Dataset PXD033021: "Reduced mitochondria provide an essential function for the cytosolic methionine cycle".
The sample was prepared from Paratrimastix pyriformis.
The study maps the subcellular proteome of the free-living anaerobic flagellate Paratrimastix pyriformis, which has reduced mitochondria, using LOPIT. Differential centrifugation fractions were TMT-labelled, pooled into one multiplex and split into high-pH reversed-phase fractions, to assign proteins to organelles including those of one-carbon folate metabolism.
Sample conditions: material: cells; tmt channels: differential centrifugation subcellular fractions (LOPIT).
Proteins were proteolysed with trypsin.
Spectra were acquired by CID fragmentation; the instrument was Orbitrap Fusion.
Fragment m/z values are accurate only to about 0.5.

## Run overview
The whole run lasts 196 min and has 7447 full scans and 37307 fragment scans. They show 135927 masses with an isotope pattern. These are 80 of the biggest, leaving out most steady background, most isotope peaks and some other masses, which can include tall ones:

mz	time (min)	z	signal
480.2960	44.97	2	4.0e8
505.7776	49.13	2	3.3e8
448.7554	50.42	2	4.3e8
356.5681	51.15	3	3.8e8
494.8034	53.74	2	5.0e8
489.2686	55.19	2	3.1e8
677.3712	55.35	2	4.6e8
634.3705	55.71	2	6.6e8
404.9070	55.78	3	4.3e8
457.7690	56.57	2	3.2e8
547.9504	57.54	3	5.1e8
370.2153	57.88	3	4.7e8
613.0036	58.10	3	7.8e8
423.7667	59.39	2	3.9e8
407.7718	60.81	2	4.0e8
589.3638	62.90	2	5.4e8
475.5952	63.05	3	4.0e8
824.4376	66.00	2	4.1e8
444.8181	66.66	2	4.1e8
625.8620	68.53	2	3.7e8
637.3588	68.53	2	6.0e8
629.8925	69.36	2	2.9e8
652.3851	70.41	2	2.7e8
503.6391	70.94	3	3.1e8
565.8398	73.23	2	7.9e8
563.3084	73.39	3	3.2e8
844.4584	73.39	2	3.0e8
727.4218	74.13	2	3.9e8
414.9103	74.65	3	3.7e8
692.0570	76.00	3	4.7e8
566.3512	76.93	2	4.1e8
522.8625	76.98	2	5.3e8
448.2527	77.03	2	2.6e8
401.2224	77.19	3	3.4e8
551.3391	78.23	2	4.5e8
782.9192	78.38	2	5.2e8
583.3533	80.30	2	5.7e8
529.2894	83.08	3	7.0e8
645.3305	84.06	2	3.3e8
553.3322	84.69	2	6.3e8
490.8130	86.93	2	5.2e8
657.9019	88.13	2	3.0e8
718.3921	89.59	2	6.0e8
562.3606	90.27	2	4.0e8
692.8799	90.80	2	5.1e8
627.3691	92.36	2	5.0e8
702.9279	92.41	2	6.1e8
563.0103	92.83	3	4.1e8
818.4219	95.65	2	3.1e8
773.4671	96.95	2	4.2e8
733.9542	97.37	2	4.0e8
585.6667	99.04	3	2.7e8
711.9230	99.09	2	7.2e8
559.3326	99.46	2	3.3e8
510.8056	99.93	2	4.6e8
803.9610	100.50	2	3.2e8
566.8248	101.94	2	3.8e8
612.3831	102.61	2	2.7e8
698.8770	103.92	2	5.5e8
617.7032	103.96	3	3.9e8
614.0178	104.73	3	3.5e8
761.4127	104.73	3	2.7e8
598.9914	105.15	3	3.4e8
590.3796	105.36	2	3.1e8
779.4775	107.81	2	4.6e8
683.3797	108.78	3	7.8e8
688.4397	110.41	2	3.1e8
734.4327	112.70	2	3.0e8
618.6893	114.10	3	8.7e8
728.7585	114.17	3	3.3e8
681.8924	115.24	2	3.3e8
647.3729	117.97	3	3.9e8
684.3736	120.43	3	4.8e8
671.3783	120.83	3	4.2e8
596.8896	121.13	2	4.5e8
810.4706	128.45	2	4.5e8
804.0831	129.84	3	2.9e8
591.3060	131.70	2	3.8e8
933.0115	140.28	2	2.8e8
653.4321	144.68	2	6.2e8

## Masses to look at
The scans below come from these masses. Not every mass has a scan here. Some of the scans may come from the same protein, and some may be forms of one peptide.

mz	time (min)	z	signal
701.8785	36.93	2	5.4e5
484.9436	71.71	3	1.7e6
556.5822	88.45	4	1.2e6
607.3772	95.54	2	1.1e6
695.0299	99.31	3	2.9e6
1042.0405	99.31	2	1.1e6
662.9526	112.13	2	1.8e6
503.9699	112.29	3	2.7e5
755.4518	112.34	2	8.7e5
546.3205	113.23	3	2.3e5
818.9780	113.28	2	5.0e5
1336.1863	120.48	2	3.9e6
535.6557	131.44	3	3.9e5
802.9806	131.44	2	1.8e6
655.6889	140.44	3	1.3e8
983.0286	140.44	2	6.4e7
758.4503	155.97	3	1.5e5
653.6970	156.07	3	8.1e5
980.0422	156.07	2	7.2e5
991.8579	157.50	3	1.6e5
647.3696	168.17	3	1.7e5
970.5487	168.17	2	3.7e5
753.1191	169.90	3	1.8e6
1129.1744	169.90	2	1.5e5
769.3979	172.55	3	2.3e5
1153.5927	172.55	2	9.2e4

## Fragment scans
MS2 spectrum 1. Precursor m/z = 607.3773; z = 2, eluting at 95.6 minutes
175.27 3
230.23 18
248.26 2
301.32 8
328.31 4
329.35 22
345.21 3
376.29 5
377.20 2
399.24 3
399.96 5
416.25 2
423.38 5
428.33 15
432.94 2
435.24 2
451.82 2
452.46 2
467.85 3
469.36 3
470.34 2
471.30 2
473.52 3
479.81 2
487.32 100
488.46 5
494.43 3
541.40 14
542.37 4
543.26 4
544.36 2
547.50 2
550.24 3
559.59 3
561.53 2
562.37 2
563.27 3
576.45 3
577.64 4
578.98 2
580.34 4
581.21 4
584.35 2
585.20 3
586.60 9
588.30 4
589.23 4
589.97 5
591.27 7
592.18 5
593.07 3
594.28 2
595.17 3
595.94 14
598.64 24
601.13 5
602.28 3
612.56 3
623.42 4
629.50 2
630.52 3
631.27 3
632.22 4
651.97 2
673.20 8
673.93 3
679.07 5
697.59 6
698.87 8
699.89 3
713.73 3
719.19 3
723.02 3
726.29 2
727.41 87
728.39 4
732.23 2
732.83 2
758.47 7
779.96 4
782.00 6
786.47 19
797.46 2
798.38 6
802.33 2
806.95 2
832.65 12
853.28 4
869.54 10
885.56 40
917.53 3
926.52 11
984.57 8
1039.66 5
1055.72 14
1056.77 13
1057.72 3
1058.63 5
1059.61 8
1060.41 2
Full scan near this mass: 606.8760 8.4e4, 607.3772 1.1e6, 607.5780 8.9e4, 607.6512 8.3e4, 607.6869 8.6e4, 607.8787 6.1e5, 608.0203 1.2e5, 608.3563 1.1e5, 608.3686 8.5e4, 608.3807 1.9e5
Possible identities:
1. (tmt)-VVLADAAGLR (prob. 99%)
Assignments:
ion	m/z
y1	175.27
y3	345.21
y4	416.25
y5	487.32
y7	673.20
y8	786.47
y9	885.56
b1	329.35
b2	428.33
b3	541.40
b5	727.41
b7	869.54
b8	926.52
b9	1039.66
y4-NH3	399.24
a1	301.32
parent-H2O++	598.64
y5 iso1	488.46
b3 iso1	542.37
b5 iso1	728.39

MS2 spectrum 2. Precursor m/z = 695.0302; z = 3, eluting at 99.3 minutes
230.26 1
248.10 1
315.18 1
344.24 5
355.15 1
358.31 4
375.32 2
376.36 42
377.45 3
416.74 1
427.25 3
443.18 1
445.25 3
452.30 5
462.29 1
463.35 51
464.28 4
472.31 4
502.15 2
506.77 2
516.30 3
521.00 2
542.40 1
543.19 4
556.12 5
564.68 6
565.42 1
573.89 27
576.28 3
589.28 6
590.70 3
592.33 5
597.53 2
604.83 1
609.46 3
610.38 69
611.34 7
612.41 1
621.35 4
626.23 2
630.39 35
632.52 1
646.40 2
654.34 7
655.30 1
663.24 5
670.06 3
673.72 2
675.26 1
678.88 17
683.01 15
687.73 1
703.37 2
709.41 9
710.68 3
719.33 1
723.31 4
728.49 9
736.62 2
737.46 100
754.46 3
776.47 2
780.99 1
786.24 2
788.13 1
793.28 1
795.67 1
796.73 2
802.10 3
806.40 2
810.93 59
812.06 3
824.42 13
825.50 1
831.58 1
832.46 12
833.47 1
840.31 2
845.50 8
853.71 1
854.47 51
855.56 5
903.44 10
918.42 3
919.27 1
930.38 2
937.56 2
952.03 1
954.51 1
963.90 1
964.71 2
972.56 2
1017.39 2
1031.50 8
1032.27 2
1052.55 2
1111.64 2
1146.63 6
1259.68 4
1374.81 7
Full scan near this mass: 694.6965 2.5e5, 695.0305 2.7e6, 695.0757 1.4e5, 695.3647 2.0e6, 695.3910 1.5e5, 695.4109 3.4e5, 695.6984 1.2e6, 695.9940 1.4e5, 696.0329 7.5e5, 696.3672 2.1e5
Possible identities:
1. (tmt)-GASGSGGEAQDLDVFSK(tmt) (prob. 99%)
Assignments:
ion	m/z
y1	376.36
y2	463.35
y3	610.38
y4	709.41
y5	824.42
y6	937.56
y7	1052.55
b3	445.25
b5	589.28
b6	646.40
b8	832.46
b9	903.44
b9++	452.30
b10	1031.50
b10++	516.30
b11	1146.63
b11++	573.89
b12	1259.68
b12++	630.39
b14++	737.46
b15++	810.93
b16++	854.47
y3-H2O	592.33
b3-H2O	427.25
b12-H2O++	621.35
b13-H2O++	678.88
b14-H2O++	728.49
b16-H2O++	845.50
y1 iso1	377.45
y2 iso1	464.28
y3 iso1	611.34
y5 iso1	825.50
b8 iso1	833.47

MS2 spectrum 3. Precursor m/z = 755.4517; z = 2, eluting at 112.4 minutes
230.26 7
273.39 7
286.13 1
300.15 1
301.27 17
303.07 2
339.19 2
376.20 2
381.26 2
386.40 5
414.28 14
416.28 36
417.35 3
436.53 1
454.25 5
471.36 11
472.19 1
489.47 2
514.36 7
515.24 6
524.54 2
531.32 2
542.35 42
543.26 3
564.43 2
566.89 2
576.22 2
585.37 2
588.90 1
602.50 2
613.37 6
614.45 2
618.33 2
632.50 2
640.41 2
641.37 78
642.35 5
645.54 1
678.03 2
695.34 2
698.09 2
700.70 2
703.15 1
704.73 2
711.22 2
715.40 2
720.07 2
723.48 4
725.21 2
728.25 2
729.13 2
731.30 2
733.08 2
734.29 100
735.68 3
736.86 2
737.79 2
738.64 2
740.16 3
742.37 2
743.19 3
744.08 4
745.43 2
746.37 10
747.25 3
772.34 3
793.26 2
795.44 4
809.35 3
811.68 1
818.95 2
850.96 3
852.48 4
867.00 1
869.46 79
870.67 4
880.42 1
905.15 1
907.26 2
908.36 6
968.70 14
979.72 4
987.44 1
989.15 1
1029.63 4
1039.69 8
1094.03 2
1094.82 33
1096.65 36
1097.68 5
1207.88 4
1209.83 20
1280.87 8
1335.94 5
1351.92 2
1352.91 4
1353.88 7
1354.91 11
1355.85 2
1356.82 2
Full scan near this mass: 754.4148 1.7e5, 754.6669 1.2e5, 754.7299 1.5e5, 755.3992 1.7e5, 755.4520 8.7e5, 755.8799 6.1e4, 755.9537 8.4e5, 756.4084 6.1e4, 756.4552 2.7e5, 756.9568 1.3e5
Possible identities:
1. (tmt)-AIGAVPGLADLQR (prob. 99%)
Assignments:
ion	m/z
y3	416.28
y4	531.32
y6	715.40
y7	772.34
y8	869.46
y9	968.70
y10	1039.69
y11	1096.65
y12	1209.83
b1	301.27
b2	414.28
b3	471.36
b4	542.35
b5	641.37
b7	795.44
b9	979.72
b10	1094.82
b11	1207.88
b12	1335.94
y8-NH3	852.48
a1	273.39
a2	386.40
a5	613.37
parent-H2O++	746.37
y3 iso1	417.35
b3 iso1	472.19
b4 iso1	543.26
b5 iso1	642.35
y11 iso1	1097.68

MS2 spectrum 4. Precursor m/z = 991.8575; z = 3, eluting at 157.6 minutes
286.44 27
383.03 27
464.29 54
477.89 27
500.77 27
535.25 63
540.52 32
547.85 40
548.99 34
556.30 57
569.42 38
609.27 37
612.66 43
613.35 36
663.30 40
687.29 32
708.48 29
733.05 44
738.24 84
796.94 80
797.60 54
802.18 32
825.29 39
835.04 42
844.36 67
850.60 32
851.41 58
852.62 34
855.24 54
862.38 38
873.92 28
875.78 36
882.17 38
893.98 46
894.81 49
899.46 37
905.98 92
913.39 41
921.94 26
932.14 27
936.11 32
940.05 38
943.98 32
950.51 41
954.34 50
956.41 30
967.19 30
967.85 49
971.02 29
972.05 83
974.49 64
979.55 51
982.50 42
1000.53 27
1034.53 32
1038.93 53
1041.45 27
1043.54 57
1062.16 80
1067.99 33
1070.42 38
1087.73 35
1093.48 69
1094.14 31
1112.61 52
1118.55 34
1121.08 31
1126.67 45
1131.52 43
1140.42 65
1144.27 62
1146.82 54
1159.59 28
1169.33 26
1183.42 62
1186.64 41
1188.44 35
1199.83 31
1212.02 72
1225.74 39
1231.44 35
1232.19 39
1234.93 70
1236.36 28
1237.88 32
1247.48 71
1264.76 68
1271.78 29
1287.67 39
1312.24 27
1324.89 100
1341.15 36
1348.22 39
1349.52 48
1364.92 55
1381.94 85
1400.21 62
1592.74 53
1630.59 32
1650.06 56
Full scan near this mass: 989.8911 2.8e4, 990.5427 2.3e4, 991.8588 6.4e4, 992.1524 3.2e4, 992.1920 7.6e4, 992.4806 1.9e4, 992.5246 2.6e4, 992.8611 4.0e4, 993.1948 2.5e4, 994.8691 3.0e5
Possible identities:
1. (tmt)-IPTAENVSAIVGPC(cam)ASLNVLEFGTER (prob. 99%)
Assignments:
ion	m/z
y5	609.27
y6	738.24
y7	851.41
y8	950.51
y11	1264.76
y14	1592.74
y14++	796.94
y15	1650.06
y18++	967.19
b7++	477.89
b8	1041.45
b9	1112.61
b10	1225.74
b11	1324.89
b12	1381.94
b16++	899.46
b19++	1062.16
b21++	1183.42
b25++	1400.21
y2-H2O	286.44
y10-H2O	1159.59

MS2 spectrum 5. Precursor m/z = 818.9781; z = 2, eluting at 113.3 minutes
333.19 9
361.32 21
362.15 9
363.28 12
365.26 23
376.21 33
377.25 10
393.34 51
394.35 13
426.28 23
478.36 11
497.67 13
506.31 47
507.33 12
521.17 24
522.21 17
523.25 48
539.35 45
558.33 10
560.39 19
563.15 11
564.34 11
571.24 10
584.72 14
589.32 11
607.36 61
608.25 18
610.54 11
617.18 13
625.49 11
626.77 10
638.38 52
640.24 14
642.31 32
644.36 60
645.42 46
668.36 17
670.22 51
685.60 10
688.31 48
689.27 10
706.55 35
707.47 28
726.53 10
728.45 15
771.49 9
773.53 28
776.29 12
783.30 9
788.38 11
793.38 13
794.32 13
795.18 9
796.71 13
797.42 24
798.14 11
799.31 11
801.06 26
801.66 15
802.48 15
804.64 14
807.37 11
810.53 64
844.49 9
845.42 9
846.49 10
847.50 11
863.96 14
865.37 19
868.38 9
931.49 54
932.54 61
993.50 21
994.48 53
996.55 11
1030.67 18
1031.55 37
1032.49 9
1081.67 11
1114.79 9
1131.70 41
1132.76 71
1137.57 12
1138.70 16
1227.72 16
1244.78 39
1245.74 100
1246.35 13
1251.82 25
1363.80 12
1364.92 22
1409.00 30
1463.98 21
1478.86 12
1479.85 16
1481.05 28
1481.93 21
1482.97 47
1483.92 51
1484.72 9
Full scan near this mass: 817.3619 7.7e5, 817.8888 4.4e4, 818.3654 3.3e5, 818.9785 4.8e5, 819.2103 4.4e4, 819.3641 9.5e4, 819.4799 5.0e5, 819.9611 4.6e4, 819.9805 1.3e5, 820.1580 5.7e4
Possible identities:
1. (tmt)-YLTVSAESGLIVR (prob. 99%)
Assignments:
ion	m/z
y6	644.36
y7	773.53
y8	844.49
y9	931.49
y10	1030.67
y11	1131.70
y12	1244.78
b1	393.34
b2	506.31
b3	607.36
b4	706.55
b5	793.38
b7	993.50
b9	1137.57
b11	1363.80
y5-H2O	539.35
y12-NH3	1227.72
b3-H2O	589.32
b6-H2O	846.49
a1	365.26
a2	478.36
b1 iso1	394.35
b2 iso1	507.33
b3 iso1	608.25

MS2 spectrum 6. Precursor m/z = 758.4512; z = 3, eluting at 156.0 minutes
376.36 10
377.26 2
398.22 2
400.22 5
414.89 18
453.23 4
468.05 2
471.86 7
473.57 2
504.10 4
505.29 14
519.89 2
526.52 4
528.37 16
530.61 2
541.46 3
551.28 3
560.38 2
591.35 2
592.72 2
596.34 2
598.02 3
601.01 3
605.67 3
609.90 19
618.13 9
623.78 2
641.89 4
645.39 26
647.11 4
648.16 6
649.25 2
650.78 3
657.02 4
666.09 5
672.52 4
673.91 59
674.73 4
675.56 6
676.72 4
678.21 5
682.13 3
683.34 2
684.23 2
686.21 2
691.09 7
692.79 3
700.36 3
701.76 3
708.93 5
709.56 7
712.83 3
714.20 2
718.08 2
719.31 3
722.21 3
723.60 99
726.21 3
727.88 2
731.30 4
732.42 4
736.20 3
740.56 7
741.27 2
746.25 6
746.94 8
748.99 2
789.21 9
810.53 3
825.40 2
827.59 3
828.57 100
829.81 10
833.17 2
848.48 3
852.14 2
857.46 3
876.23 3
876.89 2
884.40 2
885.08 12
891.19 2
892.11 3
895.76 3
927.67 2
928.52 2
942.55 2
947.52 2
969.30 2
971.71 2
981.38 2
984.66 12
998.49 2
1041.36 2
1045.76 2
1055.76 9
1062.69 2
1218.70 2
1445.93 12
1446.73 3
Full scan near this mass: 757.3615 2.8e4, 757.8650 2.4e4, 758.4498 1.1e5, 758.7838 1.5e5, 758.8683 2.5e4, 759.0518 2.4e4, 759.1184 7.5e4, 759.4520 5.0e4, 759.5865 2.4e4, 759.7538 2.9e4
Possible identities:
1. (tmt)-GIPALNM(ox)IYAGVPLLEK(tmt) (prob. 99%)
Assignments:
ion	m/z
y1	376.36
y2	505.29
y5	828.57
y5++	414.89
y6	927.67
y7	984.66
b2	400.22
b7	942.55
b10++	645.39
b11++	673.91
b12	1445.93
b12++	723.60
b15++	885.08
y8++ or b8++	528.37
y9++ or b9++	609.90
y8 or b8	1055.76
y1 iso1	377.26

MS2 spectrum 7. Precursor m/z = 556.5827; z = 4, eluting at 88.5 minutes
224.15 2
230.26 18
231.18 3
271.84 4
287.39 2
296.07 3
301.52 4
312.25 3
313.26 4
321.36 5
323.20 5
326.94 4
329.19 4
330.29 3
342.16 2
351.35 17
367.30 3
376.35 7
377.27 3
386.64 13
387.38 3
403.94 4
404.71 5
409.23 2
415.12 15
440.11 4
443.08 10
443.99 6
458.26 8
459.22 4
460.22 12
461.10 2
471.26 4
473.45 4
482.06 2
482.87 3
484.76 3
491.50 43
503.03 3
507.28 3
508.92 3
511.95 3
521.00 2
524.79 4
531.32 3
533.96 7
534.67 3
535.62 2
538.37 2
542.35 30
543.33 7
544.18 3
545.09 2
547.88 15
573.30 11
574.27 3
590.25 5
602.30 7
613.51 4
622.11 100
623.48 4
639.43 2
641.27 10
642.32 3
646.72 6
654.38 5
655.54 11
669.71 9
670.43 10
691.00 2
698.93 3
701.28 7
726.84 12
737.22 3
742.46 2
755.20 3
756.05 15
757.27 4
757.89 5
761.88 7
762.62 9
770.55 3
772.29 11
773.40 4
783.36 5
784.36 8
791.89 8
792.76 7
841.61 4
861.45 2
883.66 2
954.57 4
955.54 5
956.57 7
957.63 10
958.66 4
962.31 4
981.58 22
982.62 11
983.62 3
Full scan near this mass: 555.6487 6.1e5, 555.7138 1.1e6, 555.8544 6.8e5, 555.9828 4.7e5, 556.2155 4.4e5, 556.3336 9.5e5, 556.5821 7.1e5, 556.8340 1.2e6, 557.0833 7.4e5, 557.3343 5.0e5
Possible identities:
1. (tmt)-TELQALK(tmt)PGSVVVMHR (prob. 99%)
Assignments:
ion	m/z
y3	443.08
y4	542.35
y5	641.27
y9	981.58
y9++	491.50
y10++	669.71
y11++	726.84
b2	460.22
b3	573.30
b4	701.28
b4++	351.35
b5	772.29
b7++	622.11
b2 iso1	461.10
y4 iso1	543.33
b3 iso1	574.27
y5 iso1	642.32
b5 iso1	773.40
y9 iso1	982.62

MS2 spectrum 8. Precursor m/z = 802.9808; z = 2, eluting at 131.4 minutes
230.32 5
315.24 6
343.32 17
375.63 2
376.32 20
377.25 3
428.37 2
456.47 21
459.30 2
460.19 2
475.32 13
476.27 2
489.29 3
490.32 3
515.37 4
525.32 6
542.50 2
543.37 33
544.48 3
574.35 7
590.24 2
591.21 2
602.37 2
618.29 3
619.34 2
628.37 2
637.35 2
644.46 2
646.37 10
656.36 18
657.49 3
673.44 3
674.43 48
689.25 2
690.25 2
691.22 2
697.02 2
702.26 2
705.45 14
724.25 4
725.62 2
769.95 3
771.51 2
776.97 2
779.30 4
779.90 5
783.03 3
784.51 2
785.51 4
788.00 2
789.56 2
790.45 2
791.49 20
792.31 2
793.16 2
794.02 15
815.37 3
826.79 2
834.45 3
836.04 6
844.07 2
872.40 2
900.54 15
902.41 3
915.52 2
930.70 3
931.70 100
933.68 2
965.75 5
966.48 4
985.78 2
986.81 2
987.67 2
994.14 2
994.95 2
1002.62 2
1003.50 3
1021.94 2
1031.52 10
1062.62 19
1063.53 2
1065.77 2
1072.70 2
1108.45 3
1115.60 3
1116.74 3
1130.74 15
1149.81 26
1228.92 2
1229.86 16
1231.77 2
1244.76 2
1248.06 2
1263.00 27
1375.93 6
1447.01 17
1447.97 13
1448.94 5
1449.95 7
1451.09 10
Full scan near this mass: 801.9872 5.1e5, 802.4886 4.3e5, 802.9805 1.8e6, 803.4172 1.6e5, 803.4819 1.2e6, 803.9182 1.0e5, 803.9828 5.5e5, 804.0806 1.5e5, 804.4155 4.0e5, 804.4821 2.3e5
Possible identities:
1. (tmt)-LLSMPEMVVK(tmt) (prob. 99%)
Assignments:
ion	m/z
y1	376.32
y2	475.32
y3	574.35
y4	705.45
y5	834.45
y6	931.70
y7	1062.62
y8	1149.81
y9	1263.00
b1	343.32
b2	456.47
b3	543.37
b4	674.43
b5	771.51
b6	900.54
b7	1031.52
b8	1130.74
b9	1229.86
y9-H2O	1244.76
b3-H2O	525.32
b4-H2O	656.36
a1	315.24
a2	428.37
a3	515.37
a4	646.37
parent-H2O++	794.02
y1 iso1	377.25
y2 iso1	476.27
b3 iso1	544.48
b4-H2O iso1	657.49
y7 iso1	1063.53

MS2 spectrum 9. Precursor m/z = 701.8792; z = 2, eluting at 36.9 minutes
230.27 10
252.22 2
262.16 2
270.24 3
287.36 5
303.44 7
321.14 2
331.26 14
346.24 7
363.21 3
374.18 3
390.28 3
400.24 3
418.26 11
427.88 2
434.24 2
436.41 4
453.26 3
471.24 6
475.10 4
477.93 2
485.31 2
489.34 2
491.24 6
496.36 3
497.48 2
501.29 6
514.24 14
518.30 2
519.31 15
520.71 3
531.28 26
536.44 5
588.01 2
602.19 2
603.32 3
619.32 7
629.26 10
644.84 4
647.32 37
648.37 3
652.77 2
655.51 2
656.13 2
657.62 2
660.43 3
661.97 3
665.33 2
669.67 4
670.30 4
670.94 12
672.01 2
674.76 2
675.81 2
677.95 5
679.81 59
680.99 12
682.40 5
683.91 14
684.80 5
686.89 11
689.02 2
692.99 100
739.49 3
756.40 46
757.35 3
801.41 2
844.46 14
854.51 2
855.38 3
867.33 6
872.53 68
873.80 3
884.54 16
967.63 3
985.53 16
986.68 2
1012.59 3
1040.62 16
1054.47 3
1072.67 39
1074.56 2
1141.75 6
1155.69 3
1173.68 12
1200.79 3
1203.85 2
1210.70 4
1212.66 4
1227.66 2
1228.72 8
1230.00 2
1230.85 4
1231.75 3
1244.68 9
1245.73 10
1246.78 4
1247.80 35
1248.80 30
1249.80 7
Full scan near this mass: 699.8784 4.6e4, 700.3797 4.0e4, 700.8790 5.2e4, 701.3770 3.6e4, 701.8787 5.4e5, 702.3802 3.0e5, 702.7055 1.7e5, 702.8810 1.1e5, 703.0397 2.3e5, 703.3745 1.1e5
Possible identities:
1. (tmt)-TSTQGPAPATSR (prob. 99%)
Assignments:
ion	m/z
y2	262.16
y3	363.21
y4	434.24
y5	531.28
y8	756.40
y9	884.54
y10	985.53
y11	1072.67
b1	331.26
b2	418.26
b3	519.31
b4	647.32
b6	801.41
b7	872.53
b9	1040.62
b10	1141.75
b11	1228.72
y3-NH3	346.24
y5-NH3	514.24
y7-NH3	682.40
y11-H2O	1054.47
b2-H2O	400.24
b3-H2O	501.29
b4-H2O	629.26
b7-H2O	854.51
b7-NH3	855.38
b11-H2O	1210.70
a2	390.28
a3	491.24
a4	619.32
a7	844.46
a9	1012.59
parent-H2O++	692.99
b4 iso1	648.37
y8 iso1	757.35
y10 iso1	986.68

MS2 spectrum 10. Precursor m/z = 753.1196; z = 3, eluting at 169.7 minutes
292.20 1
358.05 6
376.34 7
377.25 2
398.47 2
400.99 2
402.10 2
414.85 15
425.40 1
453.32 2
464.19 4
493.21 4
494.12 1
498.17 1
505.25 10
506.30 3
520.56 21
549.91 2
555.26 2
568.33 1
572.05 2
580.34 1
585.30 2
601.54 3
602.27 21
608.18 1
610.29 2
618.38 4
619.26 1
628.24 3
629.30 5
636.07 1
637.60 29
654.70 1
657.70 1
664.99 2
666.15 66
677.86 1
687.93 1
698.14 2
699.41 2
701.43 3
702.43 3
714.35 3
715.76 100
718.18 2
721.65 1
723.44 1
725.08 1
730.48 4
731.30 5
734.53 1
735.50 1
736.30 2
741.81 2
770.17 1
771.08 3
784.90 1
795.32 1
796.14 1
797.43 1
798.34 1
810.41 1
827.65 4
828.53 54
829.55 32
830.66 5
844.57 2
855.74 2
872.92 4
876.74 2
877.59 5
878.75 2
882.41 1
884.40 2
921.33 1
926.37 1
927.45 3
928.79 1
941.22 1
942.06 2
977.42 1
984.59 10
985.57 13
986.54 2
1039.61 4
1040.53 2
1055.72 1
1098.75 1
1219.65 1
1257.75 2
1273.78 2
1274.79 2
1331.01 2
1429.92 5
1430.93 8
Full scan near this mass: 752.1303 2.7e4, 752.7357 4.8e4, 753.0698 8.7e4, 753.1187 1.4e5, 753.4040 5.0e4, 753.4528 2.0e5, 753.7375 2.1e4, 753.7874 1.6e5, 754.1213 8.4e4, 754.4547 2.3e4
Relative to scan 6, the neutral mass is about 15.99 Da lighter. Recurring here: scan 6's y1, y2, y5, y5++, y6 and y7. Moved by the same mass, divided by the ion's charge: that scan's b10++ to 637.60, b12 to 1429.92, b12++ to 715.76.
Possible identities:
1. (tmt)-GIPALNMIYAGVPLLEK(tmt) (prob. 99%)
Assignments:
ion	m/z
y1	376.34
y2	505.25
y3	618.38
y5	828.53
y5++	414.85
y6	927.45
y7	984.59
b8	1039.61
b8++	520.56
b9++	602.27
b10++	637.60
b12	1429.92
b12++	715.76
y4-NH3	714.35
b11++ or y10++	666.15
y1 iso1	377.25
y2 iso1	506.30
y3 iso1	619.26
y5 iso1	829.55
b8 iso1	1040.53

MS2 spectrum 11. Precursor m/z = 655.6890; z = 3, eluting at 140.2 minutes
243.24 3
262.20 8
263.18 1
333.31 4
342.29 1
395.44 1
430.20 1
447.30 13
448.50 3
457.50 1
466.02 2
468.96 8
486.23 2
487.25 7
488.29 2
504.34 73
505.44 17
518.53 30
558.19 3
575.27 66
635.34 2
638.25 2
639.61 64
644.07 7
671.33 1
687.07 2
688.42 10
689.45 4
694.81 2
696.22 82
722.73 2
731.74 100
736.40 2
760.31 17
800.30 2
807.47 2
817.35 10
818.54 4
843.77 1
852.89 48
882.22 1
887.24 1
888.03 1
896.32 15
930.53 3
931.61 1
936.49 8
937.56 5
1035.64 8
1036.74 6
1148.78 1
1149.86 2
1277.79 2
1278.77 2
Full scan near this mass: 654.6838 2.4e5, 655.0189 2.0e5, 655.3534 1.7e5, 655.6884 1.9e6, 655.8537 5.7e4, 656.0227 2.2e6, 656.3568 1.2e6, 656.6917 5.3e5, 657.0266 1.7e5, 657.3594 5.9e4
Possible identities:
1. (tmt)-SGIFPQAVSC(cam)SRLASR (prob. 85%)
Assignments:
ion	m/z
y2	262.20
y3	333.31
y8	936.49
y8++	468.96
y9	1035.64
y9++	518.53
b3	487.25
b7	930.53
b12++	760.31
b13++	817.35
b14++	852.89
b15++	896.32
b5 or y13-NH3++	731.74
b3 iso1	488.29
b7 iso1	931.61
y8 iso1	937.56
y9 iso1	1036.74

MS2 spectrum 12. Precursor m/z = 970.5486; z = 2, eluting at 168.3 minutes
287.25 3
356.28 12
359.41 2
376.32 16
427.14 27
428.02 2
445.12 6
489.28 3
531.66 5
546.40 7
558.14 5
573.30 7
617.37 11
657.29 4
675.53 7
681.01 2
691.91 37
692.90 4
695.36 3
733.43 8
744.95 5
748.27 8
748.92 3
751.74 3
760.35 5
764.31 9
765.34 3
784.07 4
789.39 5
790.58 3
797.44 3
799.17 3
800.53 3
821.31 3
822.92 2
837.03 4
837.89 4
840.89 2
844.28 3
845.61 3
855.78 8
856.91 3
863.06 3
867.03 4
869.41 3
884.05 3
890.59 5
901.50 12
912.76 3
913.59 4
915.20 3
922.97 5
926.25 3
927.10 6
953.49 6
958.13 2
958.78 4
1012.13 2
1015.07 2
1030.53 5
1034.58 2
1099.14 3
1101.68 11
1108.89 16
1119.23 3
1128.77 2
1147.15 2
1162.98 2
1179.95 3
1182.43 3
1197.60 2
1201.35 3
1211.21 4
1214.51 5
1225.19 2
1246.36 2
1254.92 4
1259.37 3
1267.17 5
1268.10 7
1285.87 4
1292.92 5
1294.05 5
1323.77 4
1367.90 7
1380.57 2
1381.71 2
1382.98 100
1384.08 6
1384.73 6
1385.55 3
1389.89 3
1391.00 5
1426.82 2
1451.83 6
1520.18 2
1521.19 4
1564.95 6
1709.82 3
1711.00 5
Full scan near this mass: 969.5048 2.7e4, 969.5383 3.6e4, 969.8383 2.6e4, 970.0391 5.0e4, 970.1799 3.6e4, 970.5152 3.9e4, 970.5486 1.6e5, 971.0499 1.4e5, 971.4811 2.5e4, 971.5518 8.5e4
Possible identities:
1. (ac)-MLSAIPALAEHFGAIK(tmt) (prob. 99%)
Assignments:
ion	m/z
y1	376.32
y2	489.28
y4	617.37
y5	764.31
y6	901.50
y7	1030.53
y8	1101.68
y10	1285.87
y11	1382.98
y11++	691.91
y12++	748.27
b2	287.25
b4	445.12
b12	1323.77
b14	1451.83
b15	1564.95
b3-H2O	356.28
b4-H2O	427.14
b4-H2O iso1	428.02
y5 iso1	765.34
y11 iso1	1384.08

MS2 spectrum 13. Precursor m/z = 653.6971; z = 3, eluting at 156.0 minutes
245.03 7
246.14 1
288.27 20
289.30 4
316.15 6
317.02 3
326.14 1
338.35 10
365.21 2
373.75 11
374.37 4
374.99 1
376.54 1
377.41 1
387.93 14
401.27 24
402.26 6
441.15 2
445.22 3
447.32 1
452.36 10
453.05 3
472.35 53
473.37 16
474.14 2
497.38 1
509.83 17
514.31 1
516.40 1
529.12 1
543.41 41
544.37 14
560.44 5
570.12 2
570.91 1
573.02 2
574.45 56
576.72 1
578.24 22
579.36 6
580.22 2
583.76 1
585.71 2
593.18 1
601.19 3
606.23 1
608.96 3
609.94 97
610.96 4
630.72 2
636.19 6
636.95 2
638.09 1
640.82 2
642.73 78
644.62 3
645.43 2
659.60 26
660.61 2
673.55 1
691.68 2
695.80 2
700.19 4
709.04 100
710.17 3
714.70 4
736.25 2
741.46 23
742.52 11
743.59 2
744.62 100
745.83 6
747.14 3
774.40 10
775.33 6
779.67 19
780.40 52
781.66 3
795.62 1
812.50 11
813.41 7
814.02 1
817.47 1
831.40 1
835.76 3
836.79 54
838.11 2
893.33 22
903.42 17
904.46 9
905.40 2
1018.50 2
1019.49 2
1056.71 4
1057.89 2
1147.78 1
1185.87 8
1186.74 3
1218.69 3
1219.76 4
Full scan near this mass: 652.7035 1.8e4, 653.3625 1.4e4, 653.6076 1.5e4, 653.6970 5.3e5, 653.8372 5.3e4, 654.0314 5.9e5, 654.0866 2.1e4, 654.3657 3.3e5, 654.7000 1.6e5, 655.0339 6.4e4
Possible identities:
1. (tmt)-SFNPVEDEAVVAALLR (prob. 99%)
Assignments:
ion	m/z
y2	288.27
y3	401.27
y4	472.35
y5	543.41
y7	741.46
y8	812.50
y10	1056.71
y12++	642.73
b3	578.24
b4++	338.35
b5	774.40
b5++	387.93
b6	903.42
b6++	452.36
b7	1018.50
b7++	509.83
b8++	574.45
b9	1218.69
b9++	609.94
b10++	659.60
b11++	709.04
b12++	744.62
b13++	780.40
b14++	836.79
b15++	893.33
y3 iso1	402.26
y4 iso1	473.37
y5 iso1	544.37
b3 iso1	579.36
y7 iso1	742.52
b5 iso1	775.33
y8 iso1	813.41
b6 iso1	904.46
y10 iso1	1057.89

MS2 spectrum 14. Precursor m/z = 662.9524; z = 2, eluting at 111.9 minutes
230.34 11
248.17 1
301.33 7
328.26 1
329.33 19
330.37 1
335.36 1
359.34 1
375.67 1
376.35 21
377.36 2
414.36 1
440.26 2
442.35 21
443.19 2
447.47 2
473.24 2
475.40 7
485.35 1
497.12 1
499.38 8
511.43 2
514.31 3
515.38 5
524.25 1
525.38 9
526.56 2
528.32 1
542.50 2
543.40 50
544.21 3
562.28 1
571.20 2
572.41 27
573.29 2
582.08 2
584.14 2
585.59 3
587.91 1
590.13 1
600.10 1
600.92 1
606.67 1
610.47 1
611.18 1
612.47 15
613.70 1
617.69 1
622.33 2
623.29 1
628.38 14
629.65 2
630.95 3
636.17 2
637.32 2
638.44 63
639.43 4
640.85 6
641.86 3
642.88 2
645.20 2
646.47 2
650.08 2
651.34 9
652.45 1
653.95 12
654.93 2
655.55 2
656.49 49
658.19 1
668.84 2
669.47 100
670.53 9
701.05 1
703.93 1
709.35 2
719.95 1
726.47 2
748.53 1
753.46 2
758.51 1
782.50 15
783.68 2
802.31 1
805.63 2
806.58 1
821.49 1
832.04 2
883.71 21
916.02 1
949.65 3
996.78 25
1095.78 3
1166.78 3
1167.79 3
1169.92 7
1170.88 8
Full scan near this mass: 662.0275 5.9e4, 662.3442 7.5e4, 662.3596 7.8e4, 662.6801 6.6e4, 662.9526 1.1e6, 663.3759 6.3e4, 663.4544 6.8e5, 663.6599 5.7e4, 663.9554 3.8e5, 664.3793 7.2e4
Possible identities:
1. (tmt)-VLTLPPVK(tmt) (prob. 99%)
Assignments:
ion	m/z
y1	376.35
y2	475.40
y3	572.41
y4	669.47
y5	782.50
y6	883.71
y7	996.78
b1	329.33
b2	442.35
b3	543.40
b4	656.49
b5	753.46
b7	949.65
b3-H2O	525.38
b4-H2O	638.44
a1	301.33
a3	515.38
parent-H2O++	653.95
y1 iso1	377.36
b2 iso1	443.19
b3-H2O iso1	526.56
b3 iso1	544.21
y3 iso1	573.29
b4-H2O iso1	639.43
y4 iso1	670.53
y5 iso1	783.68

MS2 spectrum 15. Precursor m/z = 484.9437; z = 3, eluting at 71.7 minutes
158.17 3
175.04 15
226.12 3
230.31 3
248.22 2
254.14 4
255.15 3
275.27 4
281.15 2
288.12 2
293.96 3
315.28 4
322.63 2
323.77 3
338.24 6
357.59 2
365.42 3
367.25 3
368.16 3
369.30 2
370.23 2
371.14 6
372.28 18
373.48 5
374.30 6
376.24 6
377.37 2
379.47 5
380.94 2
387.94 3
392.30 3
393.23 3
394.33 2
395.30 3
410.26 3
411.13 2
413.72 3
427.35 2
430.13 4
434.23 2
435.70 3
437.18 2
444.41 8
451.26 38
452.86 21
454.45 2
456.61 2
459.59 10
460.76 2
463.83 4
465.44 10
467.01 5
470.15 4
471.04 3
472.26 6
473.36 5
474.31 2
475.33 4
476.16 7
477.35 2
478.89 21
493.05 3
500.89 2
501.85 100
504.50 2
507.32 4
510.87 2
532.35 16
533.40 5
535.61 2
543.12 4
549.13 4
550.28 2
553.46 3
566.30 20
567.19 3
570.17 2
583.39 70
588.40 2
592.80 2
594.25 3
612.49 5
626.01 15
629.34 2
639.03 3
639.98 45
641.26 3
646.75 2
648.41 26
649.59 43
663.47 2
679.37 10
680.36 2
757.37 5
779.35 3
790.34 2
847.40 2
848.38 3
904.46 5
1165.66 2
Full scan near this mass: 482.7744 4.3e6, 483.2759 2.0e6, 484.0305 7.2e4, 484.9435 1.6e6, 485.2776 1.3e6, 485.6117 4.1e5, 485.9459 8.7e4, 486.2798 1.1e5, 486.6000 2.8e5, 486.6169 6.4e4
Possible identities:
1. (tmt)-YRPQLDYIR (prob. 99%)
Assignments:
ion	m/z
y1	175.04
y2	288.12
y3	451.26
y4	566.30
y5	679.37
y7	904.46
y7++	452.86
b1	393.23
b5++	444.41
b6++	501.85
b7	1165.66
b7++	583.39
b8++	639.98
b2-NH3	532.35
parent-H2O+++	478.89
b2-NH3 iso1	533.40
y4 iso1	567.19
y5 iso1	680.36

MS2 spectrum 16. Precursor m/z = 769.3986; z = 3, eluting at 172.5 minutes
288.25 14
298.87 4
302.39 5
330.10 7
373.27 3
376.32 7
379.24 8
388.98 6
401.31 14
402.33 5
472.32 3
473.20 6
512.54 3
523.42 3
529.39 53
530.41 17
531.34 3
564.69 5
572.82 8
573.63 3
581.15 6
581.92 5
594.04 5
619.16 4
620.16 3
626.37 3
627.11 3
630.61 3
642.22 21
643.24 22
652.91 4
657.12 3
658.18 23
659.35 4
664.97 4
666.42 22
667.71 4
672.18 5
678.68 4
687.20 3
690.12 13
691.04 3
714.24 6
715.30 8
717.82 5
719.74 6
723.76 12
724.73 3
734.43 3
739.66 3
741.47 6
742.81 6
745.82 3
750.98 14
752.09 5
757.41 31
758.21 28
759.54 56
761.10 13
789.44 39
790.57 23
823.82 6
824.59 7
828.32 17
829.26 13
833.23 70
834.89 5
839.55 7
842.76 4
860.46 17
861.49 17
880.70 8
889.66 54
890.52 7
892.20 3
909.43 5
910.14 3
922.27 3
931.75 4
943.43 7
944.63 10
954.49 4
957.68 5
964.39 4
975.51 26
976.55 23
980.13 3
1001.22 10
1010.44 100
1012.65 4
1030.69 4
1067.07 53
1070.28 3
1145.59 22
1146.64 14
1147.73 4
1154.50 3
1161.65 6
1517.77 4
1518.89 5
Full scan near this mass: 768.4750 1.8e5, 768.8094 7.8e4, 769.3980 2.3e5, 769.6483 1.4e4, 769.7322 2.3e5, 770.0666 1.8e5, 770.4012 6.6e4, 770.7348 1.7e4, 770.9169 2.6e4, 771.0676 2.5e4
Possible identities:
1. (tmt)-QNWVADSDWDAFIQILR (prob. 99%)
Assignments:
ion	m/z
y2	288.25
y3	401.31
y4	529.39
y5	642.22
y6	789.44
y7	860.46
y8	975.51
y9	1161.65
b2	472.32
b3	658.18
b4	757.41
b5	828.32
b6	943.43
b8	1145.59
b9++	666.42
b10++	723.76
b11	1517.77
b11++	759.54
b12++	833.23
b13++	889.66
b15++	1010.44
b14-H2O++	944.63
b15-H2O++	1001.22
y3 iso1	402.33
y4 iso1	530.41
b3 iso1	659.35
y6 iso1	790.57
b8 iso1	1146.64
b11 iso1	1518.89

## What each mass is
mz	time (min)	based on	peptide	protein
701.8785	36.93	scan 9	(tmt)-TSTQGPAPATSR	protein-tyrosine-phosphatase (A0ABQ8UN49)
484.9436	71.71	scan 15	(tmt)-YRPQLDYIR	L-lysine 2 (A0ABQ8UCH3)
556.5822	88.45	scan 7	(tmt)-TELQALK(tmt)PGSVVVMHR	protein-tyrosine-phosphatase (A0ABQ8UN49)
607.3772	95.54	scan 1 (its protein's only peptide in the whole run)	(tmt)-VVLADAAGLR	EamA domain-containing protein (A0ABQ8UCX9) (rests on one peptide)
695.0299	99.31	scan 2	(tmt)-GASGSGGEAQDLDVFSK(tmt)	Get3/AsnA (A0ABQ8UBM9)
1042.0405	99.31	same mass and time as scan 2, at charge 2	(tmt)-GASGSGGEAQDLDVFSK(tmt)	Get3/AsnA (A0ABQ8UBM9)
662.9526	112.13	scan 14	(tmt)-VLTLPPVK(tmt)	protein-tyrosine-phosphatase (A0ABQ8UN49)
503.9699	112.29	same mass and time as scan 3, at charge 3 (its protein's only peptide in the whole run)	(tmt)-AIGAVPGLADLQR	E3 ubiquitin-protein ligase (A0ABQ8UMF3) (rests on one peptide)
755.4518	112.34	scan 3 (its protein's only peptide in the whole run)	(tmt)-AIGAVPGLADLQR	E3 ubiquitin-protein ligase (A0ABQ8UMF3) (rests on one peptide)
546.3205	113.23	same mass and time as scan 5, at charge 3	(tmt)-YLTVSAESGLIVR	protein-tyrosine-phosphatase (A0ABQ8UN49)
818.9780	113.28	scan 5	(tmt)-YLTVSAESGLIVR	protein-tyrosine-phosphatase (A0ABQ8UN49)
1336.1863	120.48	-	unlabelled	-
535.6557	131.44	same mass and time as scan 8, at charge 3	(tmt)-LLSMPEMVVK(tmt)	Get3/AsnA (A0ABQ8UBM9)
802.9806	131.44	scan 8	(tmt)-LLSMPEMVVK(tmt)	Get3/AsnA (A0ABQ8UBM9)
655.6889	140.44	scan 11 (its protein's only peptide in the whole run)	(tmt)-SGIFPQAVSC(cam)SRLASR	Uncharacterized protein (A0ABQ8UE79) (rests on one peptide)
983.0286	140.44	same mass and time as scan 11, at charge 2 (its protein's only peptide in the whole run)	(tmt)-SGIFPQAVSC(cam)SRLASR	Uncharacterized protein (A0ABQ8UE79) (rests on one peptide)
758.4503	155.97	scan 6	(tmt)-GIPALNM(ox)IYAGVPLLEK(tmt)	protein-tyrosine-phosphatase (A0ABQ8UN49)
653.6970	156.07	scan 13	(tmt)-SFNPVEDEAVVAALLR	protein-tyrosine-phosphatase (A0ABQ8UN49)
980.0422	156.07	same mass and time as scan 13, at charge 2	(tmt)-SFNPVEDEAVVAALLR	protein-tyrosine-phosphatase (A0ABQ8UN49)
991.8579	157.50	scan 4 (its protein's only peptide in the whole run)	(tmt)-IPTAENVSAIVGPC(cam)ASLNVLEFGTER	cAMP-dependent protein kinase regulatory subunit (A0ABQ8UL50) (rests on one peptide)
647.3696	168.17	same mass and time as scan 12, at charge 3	(ac)-MLSAIPALAEHFGAIK(tmt)	L-lysine 2 (A0ABQ8UCH3)
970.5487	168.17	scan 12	(ac)-MLSAIPALAEHFGAIK(tmt)	L-lysine 2 (A0ABQ8UCH3)
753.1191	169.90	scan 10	(tmt)-GIPALNMIYAGVPLLEK(tmt)	protein-tyrosine-phosphatase (A0ABQ8UN49)
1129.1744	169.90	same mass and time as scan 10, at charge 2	(tmt)-GIPALNMIYAGVPLLEK(tmt)	protein-tyrosine-phosphatase (A0ABQ8UN49)
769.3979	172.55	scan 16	(tmt)-QNWVADSDWDAFIQILR	protein-tyrosine-phosphatase (A0ABQ8UN49)
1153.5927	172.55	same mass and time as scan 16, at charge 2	(tmt)-QNWVADSDWDAFIQILR	protein-tyrosine-phosphatase (A0ABQ8UN49)

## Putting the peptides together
- Scans 2 and 8: 2 peptides of Get3/AsnA (PAPYR_7990, A0ABQ8UBM9). These scans cover residues 152-161 and 187-203 of its 553 residues.
- Scans 5, 6, 7, 9, 10, 13, 14 and 16: 7 peptides of protein-tyrosine-phosphatase (PAPYR_3246, A0ABQ8UN49). These scans cover residues 631-647, 740-752, 937-952, 1179-1186, 1304-1315, 1442-1458 and 1539-1554 of its 1615 residues.
- Scans 12 and 15: 2 peptides of L-lysine 2 (PAPYR_7699, A0ABQ8UCH3). These scans cover residues 1-16 and 360-368 of its 658 residues.